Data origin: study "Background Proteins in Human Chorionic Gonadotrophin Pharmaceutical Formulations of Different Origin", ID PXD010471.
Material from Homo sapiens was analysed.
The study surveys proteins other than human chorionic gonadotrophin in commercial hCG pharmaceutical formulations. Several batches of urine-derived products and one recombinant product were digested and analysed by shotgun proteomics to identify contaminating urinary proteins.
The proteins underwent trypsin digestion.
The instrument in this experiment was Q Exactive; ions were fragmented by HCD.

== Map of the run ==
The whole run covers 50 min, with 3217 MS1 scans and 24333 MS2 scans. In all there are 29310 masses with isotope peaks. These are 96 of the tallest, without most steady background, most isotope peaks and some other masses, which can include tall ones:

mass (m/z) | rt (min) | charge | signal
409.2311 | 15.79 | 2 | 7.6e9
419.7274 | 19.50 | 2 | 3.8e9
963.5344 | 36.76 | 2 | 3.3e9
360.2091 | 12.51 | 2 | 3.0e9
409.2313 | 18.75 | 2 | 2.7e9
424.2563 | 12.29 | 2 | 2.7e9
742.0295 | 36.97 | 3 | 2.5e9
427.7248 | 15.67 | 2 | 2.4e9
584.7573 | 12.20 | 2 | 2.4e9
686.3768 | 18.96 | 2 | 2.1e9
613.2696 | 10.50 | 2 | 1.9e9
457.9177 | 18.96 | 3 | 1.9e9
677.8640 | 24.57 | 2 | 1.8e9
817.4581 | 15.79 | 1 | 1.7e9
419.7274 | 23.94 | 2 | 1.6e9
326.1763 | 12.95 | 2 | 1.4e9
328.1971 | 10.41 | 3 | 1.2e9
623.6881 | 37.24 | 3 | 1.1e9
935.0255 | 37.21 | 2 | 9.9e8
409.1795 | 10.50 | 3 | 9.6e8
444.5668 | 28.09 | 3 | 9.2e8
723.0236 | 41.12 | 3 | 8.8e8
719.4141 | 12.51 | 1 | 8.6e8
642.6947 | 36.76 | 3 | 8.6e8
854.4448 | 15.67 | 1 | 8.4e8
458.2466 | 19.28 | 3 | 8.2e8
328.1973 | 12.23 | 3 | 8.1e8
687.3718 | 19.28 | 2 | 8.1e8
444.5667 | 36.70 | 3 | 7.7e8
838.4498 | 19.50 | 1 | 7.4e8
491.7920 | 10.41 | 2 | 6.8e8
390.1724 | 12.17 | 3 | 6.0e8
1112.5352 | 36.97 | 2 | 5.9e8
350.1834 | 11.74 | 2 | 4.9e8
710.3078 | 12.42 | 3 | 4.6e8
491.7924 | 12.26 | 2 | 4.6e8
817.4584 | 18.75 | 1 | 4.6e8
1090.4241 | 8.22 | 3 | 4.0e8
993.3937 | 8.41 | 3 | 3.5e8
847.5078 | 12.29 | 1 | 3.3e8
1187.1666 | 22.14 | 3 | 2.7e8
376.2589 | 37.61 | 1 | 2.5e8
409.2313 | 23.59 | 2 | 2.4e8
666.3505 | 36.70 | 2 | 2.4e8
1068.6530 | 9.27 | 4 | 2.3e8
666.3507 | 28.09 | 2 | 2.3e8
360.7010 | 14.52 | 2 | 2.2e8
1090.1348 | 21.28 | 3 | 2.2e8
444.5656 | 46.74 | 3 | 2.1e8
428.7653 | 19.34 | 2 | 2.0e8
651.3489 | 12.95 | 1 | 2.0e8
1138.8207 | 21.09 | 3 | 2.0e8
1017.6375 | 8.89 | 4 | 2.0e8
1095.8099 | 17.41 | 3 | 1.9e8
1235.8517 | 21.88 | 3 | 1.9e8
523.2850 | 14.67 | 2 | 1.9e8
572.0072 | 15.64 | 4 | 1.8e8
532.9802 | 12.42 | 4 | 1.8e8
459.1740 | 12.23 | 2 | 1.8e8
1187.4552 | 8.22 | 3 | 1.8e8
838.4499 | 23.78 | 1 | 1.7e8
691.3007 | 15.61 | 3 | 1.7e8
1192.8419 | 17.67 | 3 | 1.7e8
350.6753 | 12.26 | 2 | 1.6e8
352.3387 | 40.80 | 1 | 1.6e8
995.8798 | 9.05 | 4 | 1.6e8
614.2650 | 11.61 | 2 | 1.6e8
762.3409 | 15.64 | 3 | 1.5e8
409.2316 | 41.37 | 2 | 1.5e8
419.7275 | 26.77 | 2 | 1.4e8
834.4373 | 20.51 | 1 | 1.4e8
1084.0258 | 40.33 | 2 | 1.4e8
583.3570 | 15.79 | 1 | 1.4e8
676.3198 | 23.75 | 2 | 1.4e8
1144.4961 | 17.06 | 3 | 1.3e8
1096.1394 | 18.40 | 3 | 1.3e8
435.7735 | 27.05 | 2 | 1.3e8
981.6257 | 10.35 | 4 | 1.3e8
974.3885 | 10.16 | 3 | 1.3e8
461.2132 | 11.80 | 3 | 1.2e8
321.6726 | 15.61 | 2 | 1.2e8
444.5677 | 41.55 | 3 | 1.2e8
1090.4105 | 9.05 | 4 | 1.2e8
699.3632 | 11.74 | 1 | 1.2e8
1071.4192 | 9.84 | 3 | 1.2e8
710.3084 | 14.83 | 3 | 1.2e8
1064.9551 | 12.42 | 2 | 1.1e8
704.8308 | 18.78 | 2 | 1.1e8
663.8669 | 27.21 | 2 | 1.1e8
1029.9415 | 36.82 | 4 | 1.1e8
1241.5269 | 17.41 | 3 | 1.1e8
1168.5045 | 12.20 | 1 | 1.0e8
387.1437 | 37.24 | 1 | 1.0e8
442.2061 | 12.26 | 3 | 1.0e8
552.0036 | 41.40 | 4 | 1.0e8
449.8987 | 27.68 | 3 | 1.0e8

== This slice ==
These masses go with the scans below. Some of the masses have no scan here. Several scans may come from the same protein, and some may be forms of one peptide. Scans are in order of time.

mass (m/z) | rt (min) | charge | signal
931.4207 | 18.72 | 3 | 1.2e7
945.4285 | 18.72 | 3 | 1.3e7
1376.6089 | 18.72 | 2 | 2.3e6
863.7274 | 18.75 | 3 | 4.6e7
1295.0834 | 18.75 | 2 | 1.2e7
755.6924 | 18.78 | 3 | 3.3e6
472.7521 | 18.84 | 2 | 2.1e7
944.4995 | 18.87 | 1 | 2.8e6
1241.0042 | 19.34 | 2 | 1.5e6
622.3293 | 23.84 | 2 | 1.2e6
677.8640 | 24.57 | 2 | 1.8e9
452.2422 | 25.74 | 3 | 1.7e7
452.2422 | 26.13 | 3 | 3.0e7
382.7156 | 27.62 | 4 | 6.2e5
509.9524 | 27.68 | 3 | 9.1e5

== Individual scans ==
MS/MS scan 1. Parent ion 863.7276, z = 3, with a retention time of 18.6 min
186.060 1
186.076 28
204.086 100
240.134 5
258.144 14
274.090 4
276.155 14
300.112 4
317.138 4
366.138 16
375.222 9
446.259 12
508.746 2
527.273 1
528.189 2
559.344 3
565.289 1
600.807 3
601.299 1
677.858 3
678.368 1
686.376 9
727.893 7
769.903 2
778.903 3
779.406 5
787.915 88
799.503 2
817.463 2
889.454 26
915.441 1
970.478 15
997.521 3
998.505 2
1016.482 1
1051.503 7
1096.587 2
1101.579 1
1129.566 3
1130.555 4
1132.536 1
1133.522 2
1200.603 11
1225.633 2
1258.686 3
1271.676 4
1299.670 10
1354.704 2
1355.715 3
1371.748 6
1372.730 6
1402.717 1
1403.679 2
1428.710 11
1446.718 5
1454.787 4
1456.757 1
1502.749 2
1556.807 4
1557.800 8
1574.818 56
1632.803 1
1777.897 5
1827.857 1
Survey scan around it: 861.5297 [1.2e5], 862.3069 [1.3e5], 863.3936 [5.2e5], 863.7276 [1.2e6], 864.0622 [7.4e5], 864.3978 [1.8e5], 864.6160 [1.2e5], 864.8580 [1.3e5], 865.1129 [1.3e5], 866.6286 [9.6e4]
Potential peptides: {"C[Carbamidomethyl]RPIN[Glycan:HexNAc2Hex5]ATLAVEK as its M+1 isotope": "high"}
Ion assignments: 204.09 [HexNAc], 787.92 [Y1^2], 1574.82 [Y1], 186.08 [HexNAc-H2O], 889.45 [Y2^2], 366.14 [HexHexNAc], 970.48 [Y3^2], 258.14 [y2-H2O], 276.16 [y2], 446.26 [y4], 686.38 [Y0^2], 375.22 [y3], 1051.50 [Y4^2], 1371.75 [Y0], 1777.90 [Y2], 317.14 [b2], 300.11 [b2-NH3], 997.52 [b9], 559.34 [y5], 528.19 [Hex2HexNAc], 1225.63 [b11], 1096.59 [b10], 527.27 [b4], 1132.54 [Y5^2]

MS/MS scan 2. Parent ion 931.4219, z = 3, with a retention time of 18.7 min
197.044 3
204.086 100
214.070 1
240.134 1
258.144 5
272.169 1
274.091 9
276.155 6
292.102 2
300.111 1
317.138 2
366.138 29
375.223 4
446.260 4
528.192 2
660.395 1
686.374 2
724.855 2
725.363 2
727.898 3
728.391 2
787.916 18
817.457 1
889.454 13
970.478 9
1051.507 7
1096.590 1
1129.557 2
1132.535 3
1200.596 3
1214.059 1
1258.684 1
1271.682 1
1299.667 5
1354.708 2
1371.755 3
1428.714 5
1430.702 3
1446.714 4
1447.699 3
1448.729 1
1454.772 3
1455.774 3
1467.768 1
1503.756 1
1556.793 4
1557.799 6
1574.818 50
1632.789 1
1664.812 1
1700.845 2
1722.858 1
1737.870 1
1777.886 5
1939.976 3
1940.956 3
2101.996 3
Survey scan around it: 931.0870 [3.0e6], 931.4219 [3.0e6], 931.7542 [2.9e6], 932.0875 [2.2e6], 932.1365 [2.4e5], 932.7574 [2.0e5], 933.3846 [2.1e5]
Potential peptides: {"C[Carbamidomethyl]RPINATLAVEK plus an N-glycan near 1420 Da; its composition is open, taking the precursor as the M+1 isotope peak": "high"}
Ion assignments: 204.09 [HexNAc], 1574.82 [Y1], 366.14 [HexHexNAc], 787.92 [Y1^2], 889.45 [Y2^2], 970.48 [Y3^2], 1051.51 [Y4^2], 276.16 [y2], 258.14 [y2-H2O], 1777.89 [Y2], 375.22 [y3], 446.26 [y4], 1132.54 [Y5^2], 2102.00 [Y4], 528.19 [Hex2HexNAc], 317.14 [b2], 686.37 [Y0^2], 660.40 [y6], 1096.59 [b10], 300.11 [b2-NH3]

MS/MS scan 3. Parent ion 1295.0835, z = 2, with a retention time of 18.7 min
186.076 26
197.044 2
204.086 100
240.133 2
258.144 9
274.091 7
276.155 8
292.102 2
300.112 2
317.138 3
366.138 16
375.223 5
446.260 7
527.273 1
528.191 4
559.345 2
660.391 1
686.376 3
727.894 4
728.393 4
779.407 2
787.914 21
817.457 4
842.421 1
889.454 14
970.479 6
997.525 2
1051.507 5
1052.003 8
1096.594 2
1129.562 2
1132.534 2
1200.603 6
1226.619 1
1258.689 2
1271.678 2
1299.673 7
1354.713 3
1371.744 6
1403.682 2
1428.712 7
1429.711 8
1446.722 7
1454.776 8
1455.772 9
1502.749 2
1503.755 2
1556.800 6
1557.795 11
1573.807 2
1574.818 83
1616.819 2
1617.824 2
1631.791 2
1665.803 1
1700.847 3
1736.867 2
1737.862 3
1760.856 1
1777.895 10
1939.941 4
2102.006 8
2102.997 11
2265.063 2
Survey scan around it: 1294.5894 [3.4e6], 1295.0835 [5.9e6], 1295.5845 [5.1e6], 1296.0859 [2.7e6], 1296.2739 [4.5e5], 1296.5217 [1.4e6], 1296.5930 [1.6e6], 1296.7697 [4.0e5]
Potential peptides: {"C[Carbamidomethyl]RPINATLAVEK plus an N-glycan near 1216 Da; its composition is open, taking the precursor as the M+1 isotope peak": "high"}
Ion assignments: 204.09 [HexNAc], 1574.82 [Y1], 186.08 [HexNAc-H2O], 787.91 [Y1^2], 366.14 [HexHexNAc], 889.45 [Y2^2], 2103.00 [Y4+i], 1777.90 [Y2], 258.14 [y2-H2O], 276.16 [y2], 1052.00 [Y4^2+i], 2102.01 [Y4], 446.26 [y4], 970.48 [Y3^2], 1371.74 [Y0], 375.22 [y3], 1051.51 [Y4^2], 1939.94 [Y3], 528.19 [Hex2HexNAc], 317.14 [b2], 686.38 [Y0^2], 559.35 [y5], 1132.53 [Y5^2], 300.11 [b2-NH3], 997.53 [b9], 1096.59 [b10], 527.27 [b4], 660.39 [y6]

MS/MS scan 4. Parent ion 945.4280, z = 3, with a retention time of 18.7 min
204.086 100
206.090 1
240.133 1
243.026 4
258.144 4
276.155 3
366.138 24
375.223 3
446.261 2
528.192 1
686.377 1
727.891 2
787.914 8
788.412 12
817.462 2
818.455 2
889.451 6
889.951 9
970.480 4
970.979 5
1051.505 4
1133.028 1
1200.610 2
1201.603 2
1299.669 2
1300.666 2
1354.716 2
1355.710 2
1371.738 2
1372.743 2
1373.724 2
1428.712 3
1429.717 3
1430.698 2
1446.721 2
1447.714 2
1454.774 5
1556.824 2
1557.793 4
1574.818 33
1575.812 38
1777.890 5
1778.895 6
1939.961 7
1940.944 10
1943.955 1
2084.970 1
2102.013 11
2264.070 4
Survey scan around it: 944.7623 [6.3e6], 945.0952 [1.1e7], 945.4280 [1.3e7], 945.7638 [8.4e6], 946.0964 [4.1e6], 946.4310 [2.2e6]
Potential peptides: {"C[Carbamidomethyl]RPIN[Glycan:HexNAc4Hex4]ATLAVEK as its M+2 isotope": "high"}
Ion assignments: 204.09 [HexNAc], 1575.81 [Y1+i], 1574.82 [Y1], 366.14 [HexHexNAc], 788.41 [Y1^2+i], 2102.01 [Y4], 889.95 [Y2^2+i], 787.91 [Y1^2], 1939.96 [Y3], 1778.90 [Y2+i], 889.45 [Y2^2], 970.98 [Y3^2+i], 1777.89 [Y2], 2264.07 [Y5], 258.14 [y2-H2O], 1051.51 [Y4^2], 970.48 [Y3^2], 276.16 [y2], 375.22 [y3], 1372.74 [Y0+i], 446.26 [y4], 1371.74 [Y0], 528.19 [Hex2HexNAc], 686.38 [Y0^2]

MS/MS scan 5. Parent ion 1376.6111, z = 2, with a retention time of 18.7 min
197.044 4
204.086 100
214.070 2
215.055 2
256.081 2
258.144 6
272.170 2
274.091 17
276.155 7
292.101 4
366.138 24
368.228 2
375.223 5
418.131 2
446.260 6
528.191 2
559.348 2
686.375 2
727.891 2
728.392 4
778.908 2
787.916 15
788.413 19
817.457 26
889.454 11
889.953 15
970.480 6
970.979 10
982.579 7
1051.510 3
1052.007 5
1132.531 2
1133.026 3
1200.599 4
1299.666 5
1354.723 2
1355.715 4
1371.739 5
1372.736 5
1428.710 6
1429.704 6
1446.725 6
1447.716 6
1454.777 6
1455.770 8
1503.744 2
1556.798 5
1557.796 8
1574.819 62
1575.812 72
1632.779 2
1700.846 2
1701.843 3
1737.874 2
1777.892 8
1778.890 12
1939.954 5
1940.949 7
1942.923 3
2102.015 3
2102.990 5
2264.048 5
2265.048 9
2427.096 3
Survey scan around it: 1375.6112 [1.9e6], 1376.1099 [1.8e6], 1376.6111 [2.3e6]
Potential peptides: {"C[Carbamidomethyl]RPINATLAVEK plus an N-glycan near 1378 Da; its composition is open, taking the precursor as the M+2 isotope peak": "high"}
Ion assignments: 204.09 [HexNAc], 1575.81 [Y1+i], 1574.82 [Y1], 366.14 [HexHexNAc], 788.41 [Y1^2+i], 787.92 [Y1^2], 889.95 [Y2^2+i], 1778.89 [Y2+i], 889.45 [Y2^2], 970.98 [Y3^2+i], 2265.05 [Y5+i], 1777.89 [Y2], 276.16 [y2], 1940.95 [Y3+i], 970.48 [Y3^2], 258.14 [y2-H2O], 446.26 [y4], 1939.95 [Y3], 1372.74 [Y0+i], 1371.74 [Y0], 1052.01 [Y4^2+i], 2264.05 [Y5], 375.22 [y3], 1133.03 [Y5^2+i], 2102.02 [Y4], 1051.51 [Y4^2], 686.38 [Y0^2], 528.19 [Hex2HexNAc], 1132.53 [Y5^2], 559.35 [y5]

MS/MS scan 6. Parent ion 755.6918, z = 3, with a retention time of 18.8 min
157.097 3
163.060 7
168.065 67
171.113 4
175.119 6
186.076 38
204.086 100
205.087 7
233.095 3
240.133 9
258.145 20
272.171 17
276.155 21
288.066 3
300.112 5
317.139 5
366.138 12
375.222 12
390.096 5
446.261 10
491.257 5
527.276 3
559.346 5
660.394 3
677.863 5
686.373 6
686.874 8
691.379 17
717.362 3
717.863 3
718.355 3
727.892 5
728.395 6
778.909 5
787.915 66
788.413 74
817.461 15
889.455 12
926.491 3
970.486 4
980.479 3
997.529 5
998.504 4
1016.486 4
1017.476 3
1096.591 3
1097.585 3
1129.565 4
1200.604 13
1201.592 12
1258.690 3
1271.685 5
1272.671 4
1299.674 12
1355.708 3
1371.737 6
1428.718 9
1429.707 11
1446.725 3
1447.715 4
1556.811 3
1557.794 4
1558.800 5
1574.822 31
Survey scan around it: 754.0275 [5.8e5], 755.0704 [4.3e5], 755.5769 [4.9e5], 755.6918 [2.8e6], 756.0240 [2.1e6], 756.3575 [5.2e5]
Potential peptides: {"C[Carbamidomethyl]RPIN[Glycan:HexNAc2Hex3]ATLAVEK as its M+1 isotope": "high"}
Ion assignments: 204.09 [HexNAc], 788.41 [Y1^2+i], 168.07 [HexNAc-2H2O], 787.92 [Y1^2], 186.08 [HexNAc-H2O], 1574.82 [Y1], 276.16 [y2], 258.15 [y2-H2O], 889.46 [Y2^2], 366.14 [HexHexNAc], 375.22 [y3], 446.26 [y4], 686.87 [Y0^2+i], 1371.74 [Y0], 686.37 [Y0^2], 997.53 [b9], 559.35 [y5], 317.14 [b2], 300.11 [b2-NH3], 970.49 [Y3^2], 171.11 [internal-AV], 660.39 [y6], 1097.59 [b10+i], 926.49 [b8], 1096.59 [b10], 527.28 [b4]

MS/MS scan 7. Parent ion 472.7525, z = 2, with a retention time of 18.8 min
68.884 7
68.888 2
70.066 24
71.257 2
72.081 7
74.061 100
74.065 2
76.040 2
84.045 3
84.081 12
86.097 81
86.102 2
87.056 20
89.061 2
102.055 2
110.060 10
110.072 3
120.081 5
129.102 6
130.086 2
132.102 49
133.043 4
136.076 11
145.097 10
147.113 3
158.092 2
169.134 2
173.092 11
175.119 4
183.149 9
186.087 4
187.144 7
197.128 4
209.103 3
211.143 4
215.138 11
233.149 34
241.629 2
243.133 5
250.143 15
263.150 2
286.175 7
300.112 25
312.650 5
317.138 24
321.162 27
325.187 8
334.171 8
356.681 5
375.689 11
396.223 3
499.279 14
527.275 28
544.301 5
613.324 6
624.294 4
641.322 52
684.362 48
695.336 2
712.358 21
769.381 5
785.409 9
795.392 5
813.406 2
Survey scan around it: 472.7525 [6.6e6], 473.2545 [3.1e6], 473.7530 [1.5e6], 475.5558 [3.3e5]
Potential peptides: {"C[Carbamidomethyl]RPINATL": "very high"}
Ion assignments: 74.06 [imm(T)], 86.10 [imm(L/I)], 641.32 [b5], 132.10 [y1], 684.36 [a6], 233.15 [y2], 527.28 [b4], 321.16 [b5^2], 300.11 [b2-NH3], 70.07 [imm(P)], 317.14 [b2], 712.36 [b6], 87.06 [imm(N)], 499.28 [a4], 215.14 [y2-H2O], 173.09 [internal-AT], 145.10 [internal-AT-CO], 183.15 [internal-PI-CO], 785.41 [a7], 325.19 [internal-PIN], 286.18 [y3-H2O], 613.32 [a5], 356.68 [b6^2], 795.39 [b7-H2O], 312.65 [b5-NH3^2], 186.09 [internal-NA], 133.04 [a1], 624.29 [b5-NH3], 211.14 [internal-PI], 396.22 [internal-PINA], 813.41 [b7], 158.09 [internal-NA-CO]

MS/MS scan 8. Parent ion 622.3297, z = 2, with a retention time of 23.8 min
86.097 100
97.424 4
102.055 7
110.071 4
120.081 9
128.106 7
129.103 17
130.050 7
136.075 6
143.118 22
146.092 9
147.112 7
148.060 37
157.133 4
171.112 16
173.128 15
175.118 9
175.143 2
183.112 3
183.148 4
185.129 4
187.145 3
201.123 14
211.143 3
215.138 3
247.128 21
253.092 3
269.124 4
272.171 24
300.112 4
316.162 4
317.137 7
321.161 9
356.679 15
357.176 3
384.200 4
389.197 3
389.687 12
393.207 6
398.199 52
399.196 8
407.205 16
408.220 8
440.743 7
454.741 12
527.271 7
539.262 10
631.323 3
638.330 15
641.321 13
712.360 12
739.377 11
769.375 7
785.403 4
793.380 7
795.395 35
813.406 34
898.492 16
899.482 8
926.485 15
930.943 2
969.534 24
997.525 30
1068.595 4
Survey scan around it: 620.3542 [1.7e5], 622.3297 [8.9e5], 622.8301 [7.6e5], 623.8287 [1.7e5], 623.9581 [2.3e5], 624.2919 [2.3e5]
Relative to scan 7, this peptide measures about 299.15 Da heavier. Shared peaks include scan 7's b2, b4, b5, b5^2, b6, b6^2 and b7.
Potential peptides: {"C[Carbamidomethyl]RPINATLAVE": "very high"}
Ion assignments: 86.10 [imm(L/I)], 398.20 [b7-H2O^2], 148.06 [y1], 795.40 [b7-H2O], 813.41 [b7], 997.53 [b9], 969.53 [a9], 143.12 [internal-AV-CO], 247.13 [y2], 407.21 [b7^2], 171.11 [internal-AV], 898.49 [a8], 356.68 [b6^2], 926.49 [b8], 641.32 [b5], 712.36 [b6], 454.74 [b8-H2O^2], 321.16 [b5^2], 130.05 [y1-H2O], 527.27 [b4], 102.06 [imm(E)], 317.14 [b2], 300.11 [b2-NH3], 185.13 [internal-LA], 157.13 [internal-LA-CO], 183.15 [internal-PI-CO], 785.40 [a7], 215.14 [internal-TL], 211.14 [internal-PI], 187.15 [internal-TL-CO]

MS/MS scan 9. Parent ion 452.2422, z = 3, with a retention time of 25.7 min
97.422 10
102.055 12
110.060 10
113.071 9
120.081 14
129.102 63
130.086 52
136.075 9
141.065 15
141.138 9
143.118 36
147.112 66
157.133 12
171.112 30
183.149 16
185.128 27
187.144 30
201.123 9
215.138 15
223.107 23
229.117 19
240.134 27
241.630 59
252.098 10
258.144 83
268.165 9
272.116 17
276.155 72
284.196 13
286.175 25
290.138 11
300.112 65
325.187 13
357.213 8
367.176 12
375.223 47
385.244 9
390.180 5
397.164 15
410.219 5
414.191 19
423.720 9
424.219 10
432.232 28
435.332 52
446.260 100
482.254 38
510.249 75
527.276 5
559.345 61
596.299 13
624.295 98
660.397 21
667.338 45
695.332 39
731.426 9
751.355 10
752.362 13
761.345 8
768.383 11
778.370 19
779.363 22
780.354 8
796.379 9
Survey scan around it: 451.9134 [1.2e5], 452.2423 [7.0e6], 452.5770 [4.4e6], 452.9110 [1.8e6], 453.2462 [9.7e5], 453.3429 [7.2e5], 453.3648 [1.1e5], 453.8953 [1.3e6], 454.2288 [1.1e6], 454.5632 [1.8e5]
Potential peptides: {"C[Pyro-carbamidomethyl]RPINATLAVEK": "moderate"}
Ion assignments: 446.26 [y4], 624.30 [b5], 258.14 [y2-H2O], 510.25 [b4], 276.16 [y2], 147.11 [y1], 300.11 [b2], 129.10 [y1-H2O], 559.35 [y5], 130.09 [y1-NH3], 375.22 [y3], 667.34 [a6], 695.33 [b6], 482.25 [a4], 143.12 [internal-AV-CO], 171.11 [internal-AV], 187.14 [internal-TL-CO], 185.13 [internal-LA], 286.18 [internal-ATL], 660.40 [y6], 229.12 [internal-VE], 778.37 [b7-H2O], 272.12 [a2], 397.16 [b3], 215.14 [internal-TL], 596.30 [b11-NH3^2], 284.20 [internal-LAV], 325.19 [internal-PIN], 102.06 [imm(E)], 157.13 [internal-LA-CO], 768.38 [a7], 796.38 [b7], 731.43 [y7], 268.17 [internal-ATL-H2O], 385.24 [internal-TLAV], 201.12 [internal-VE-CO], 357.21 [y3-H2O], 390.18 [b7-NH3^2]

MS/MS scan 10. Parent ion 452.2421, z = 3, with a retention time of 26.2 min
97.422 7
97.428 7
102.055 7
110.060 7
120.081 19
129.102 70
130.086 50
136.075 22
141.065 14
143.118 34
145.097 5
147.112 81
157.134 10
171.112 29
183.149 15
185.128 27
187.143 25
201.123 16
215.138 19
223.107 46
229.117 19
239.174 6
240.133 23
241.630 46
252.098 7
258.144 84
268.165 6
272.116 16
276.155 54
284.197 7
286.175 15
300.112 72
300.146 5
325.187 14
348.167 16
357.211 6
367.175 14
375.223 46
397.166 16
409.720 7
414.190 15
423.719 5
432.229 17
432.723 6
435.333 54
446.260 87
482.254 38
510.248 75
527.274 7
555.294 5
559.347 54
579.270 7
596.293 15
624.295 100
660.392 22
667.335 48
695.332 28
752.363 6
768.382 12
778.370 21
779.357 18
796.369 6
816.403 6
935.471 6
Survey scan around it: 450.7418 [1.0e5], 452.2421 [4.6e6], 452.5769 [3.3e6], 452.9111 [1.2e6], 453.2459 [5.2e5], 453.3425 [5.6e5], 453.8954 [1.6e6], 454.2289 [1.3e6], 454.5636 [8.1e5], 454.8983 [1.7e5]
Potential peptides: {"C[Pyro-carbamidomethyl]RPINATLAVEK": "moderate"}
Ion assignments: 624.30 [b5], 446.26 [y4], 258.14 [y2-H2O], 147.11 [y1], 510.25 [b4], 300.11 [b2], 129.10 [y1-H2O], 276.16 [y2], 559.35 [y5], 130.09 [y1-NH3], 667.34 [a6], 375.22 [y3], 482.25 [a4], 143.12 [internal-AV-CO], 171.11 [internal-AV], 695.33 [b6], 185.13 [internal-LA], 187.14 [internal-TL-CO], 660.39 [y6], 778.37 [b7-H2O], 215.14 [internal-TL], 229.12 [internal-VE], 779.36 [b7-NH3], 272.12 [a2], 201.12 [internal-VE-CO], 397.17 [b3], 348.17 [b6^2], 286.18 [internal-ATL], 596.29 [b11-NH3^2], 325.19 [internal-PIN], 768.38 [a7], 157.13 [internal-LA-CO], 102.06 [imm(E)], 284.20 [internal-LAV], 796.37 [b7], 357.21 [y3-H2O], 268.17 [internal-ATL-H2O]

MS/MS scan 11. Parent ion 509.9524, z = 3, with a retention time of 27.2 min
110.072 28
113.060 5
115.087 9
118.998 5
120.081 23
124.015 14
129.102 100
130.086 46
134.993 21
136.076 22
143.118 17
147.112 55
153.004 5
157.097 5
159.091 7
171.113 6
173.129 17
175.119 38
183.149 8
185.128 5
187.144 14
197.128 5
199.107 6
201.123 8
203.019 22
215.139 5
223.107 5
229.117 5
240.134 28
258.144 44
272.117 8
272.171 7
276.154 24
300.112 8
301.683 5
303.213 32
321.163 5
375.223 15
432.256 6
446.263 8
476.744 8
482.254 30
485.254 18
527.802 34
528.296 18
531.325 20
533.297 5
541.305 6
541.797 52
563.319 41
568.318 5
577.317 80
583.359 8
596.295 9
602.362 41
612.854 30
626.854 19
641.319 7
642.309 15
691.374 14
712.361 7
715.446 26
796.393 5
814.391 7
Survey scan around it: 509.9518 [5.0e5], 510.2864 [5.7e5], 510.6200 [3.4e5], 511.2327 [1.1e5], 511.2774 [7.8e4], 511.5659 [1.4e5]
Potential peptides: {"RC[Carbamidomethyl]RPINATLAVEK": "high"}
Ion assignments: 129.10 [y1-H2O], 577.32 [b10^2], 147.11 [y1], 541.80 [b9^2], 130.09 [y1-NH3], 258.14 [y2-H2O], 276.15 [y2], 626.85 [b11^2], 485.25 [b8^2], 375.22 [y3], 691.37 [b12^2], 446.26 [y4], 300.11 [b2-NH3], 476.74 [b8-NH3^2], 568.32 [b10-H2O^2]

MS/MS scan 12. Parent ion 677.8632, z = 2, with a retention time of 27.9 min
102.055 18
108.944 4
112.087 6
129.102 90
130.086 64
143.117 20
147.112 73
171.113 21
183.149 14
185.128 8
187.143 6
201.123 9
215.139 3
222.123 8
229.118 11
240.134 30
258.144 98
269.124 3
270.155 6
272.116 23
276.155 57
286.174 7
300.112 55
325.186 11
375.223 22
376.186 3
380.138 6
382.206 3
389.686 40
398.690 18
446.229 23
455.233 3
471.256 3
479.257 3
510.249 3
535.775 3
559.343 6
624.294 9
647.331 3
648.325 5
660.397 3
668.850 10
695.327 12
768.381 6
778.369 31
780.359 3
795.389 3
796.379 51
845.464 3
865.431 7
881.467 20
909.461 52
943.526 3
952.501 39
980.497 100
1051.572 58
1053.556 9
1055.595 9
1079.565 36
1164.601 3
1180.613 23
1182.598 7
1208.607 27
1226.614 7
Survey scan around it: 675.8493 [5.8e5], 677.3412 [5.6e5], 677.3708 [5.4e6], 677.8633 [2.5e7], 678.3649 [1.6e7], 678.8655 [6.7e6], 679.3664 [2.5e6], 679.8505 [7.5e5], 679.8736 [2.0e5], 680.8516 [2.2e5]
Relative to scan 11, this peptide measures about 173.12 Da lighter. Shared peaks include that scan's y1, y2 and y3. Moved by the same mass, divided by the ion's charge: scan 11's b8^2 to 398.69 (b7^2 here), b9^2 to 455.23 (b8^2 here).
Potential peptides: {"C[Pyro-carbamidomethyl]RPINATLAVEK": "moderate"}
Ion assignments: 980.50 [b9], 258.14 [y2-H2O], 129.10 [y1-H2O], 147.11 [y1], 130.09 [y1-NH3], 1051.57 [a10], 276.16 [y2], 300.11 [b2], 909.46 [b8], 796.38 [b7], 389.69 [b7-H2O^2], 952.50 [a9], 1079.57 [b10], 778.37 [b7-H2O], 1208.61 [b11], 1180.61 [a11], 272.12 [a2], 446.23 [b8-H2O^2], 375.22 [y3], 171.11 [internal-AV], 143.12 [internal-AV-CO], 881.47 [a8], 102.06 [imm(E)], 398.69 [b7^2], 695.33 [b6], 325.19 [internal-PIN], 229.12 [internal-VE], 668.85 [prec-H2O^2], 624.29 [b5], 201.12 [internal-VE-CO], 185.13 [internal-LA], 286.17 [internal-ATL], 112.09 [imm(R-NH3)], 187.14 [internal-TL-CO], 380.14 [b3-NH3], 768.38 [a7], 559.34 [y5], 455.23 [b8^2], 215.14 [internal-TL], 510.25 [b4], 845.46 [y8], 660.40 [y6]

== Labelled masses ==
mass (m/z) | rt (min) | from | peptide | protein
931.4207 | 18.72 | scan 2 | C[Carbamidomethyl]RPINATLAVEK with an N-glycan of about 1420 Da, composition not settled, taking the precursor as the M+1 isotope peak | CGB2 (or a close relative)
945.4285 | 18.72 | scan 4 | C[Carbamidomethyl]RPIN[Glycan:HexNAc4Hex4]ATLAVEK as its M+2 isotope | CGB2 (or a close relative)
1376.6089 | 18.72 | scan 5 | C[Carbamidomethyl]RPINATLAVEK plus an N-glycan near 1378 Da; its composition is open, taking the precursor as the M+2 isotope peak | CGB2 (or a close relative)
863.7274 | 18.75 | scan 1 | C[Carbamidomethyl]RPIN[Glycan:HexNAc2Hex5]ATLAVEK as its M+1 isotope | CGB2 (or a close relative)
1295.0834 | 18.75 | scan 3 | C[Carbamidomethyl]RPINATLAVEK carrying about 1216 Da of N-glycan of unsettled composition, taking the precursor as the M+1 isotope peak | CGB2 (or a close relative)
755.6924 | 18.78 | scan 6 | C[Carbamidomethyl]RPIN[Glycan:HexNAc2Hex3]ATLAVEK as its M+1 isotope | CGB2 (or a close relative)
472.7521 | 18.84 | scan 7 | C[Carbamidomethyl]RPINATL | CGB2 (or a close relative)
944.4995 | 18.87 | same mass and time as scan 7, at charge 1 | C[Carbamidomethyl]RPINATL | CGB2 (or a close relative)
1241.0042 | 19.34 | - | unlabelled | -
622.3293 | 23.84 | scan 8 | C[Carbamidomethyl]RPINATLAVE | CGB2 (or a close relative)
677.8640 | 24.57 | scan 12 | C[Pyro-carbamidomethyl]RPINATLAVEK (uncertain) | CGB2 (or a close relative), if the peptide is right
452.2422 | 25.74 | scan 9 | C[Pyro-carbamidomethyl]RPINATLAVEK (uncertain) | CGB2 (or a close relative), if the peptide is right
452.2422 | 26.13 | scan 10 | C[Pyro-carbamidomethyl]RPINATLAVEK (uncertain) | CGB2 (or a close relative), if the peptide is right
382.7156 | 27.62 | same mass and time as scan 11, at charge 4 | RC[Carbamidomethyl]RPINATLAVEK | CGB2 (or a close relative)
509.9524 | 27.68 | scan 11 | RC[Carbamidomethyl]RPINATLAVEK | CGB2 (or a close relative)

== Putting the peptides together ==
- Scans 1, 2, 3, 4, 5, 6, 7, 8 and 11: 4 peptides of Choriogonadotropin subunit beta variant 2 (CGB2, Q6NT52). These scans cover residues 26-38 of its 163 residues. Each could also come from a close relative. Scans 9, 10 and 12 may belong here too.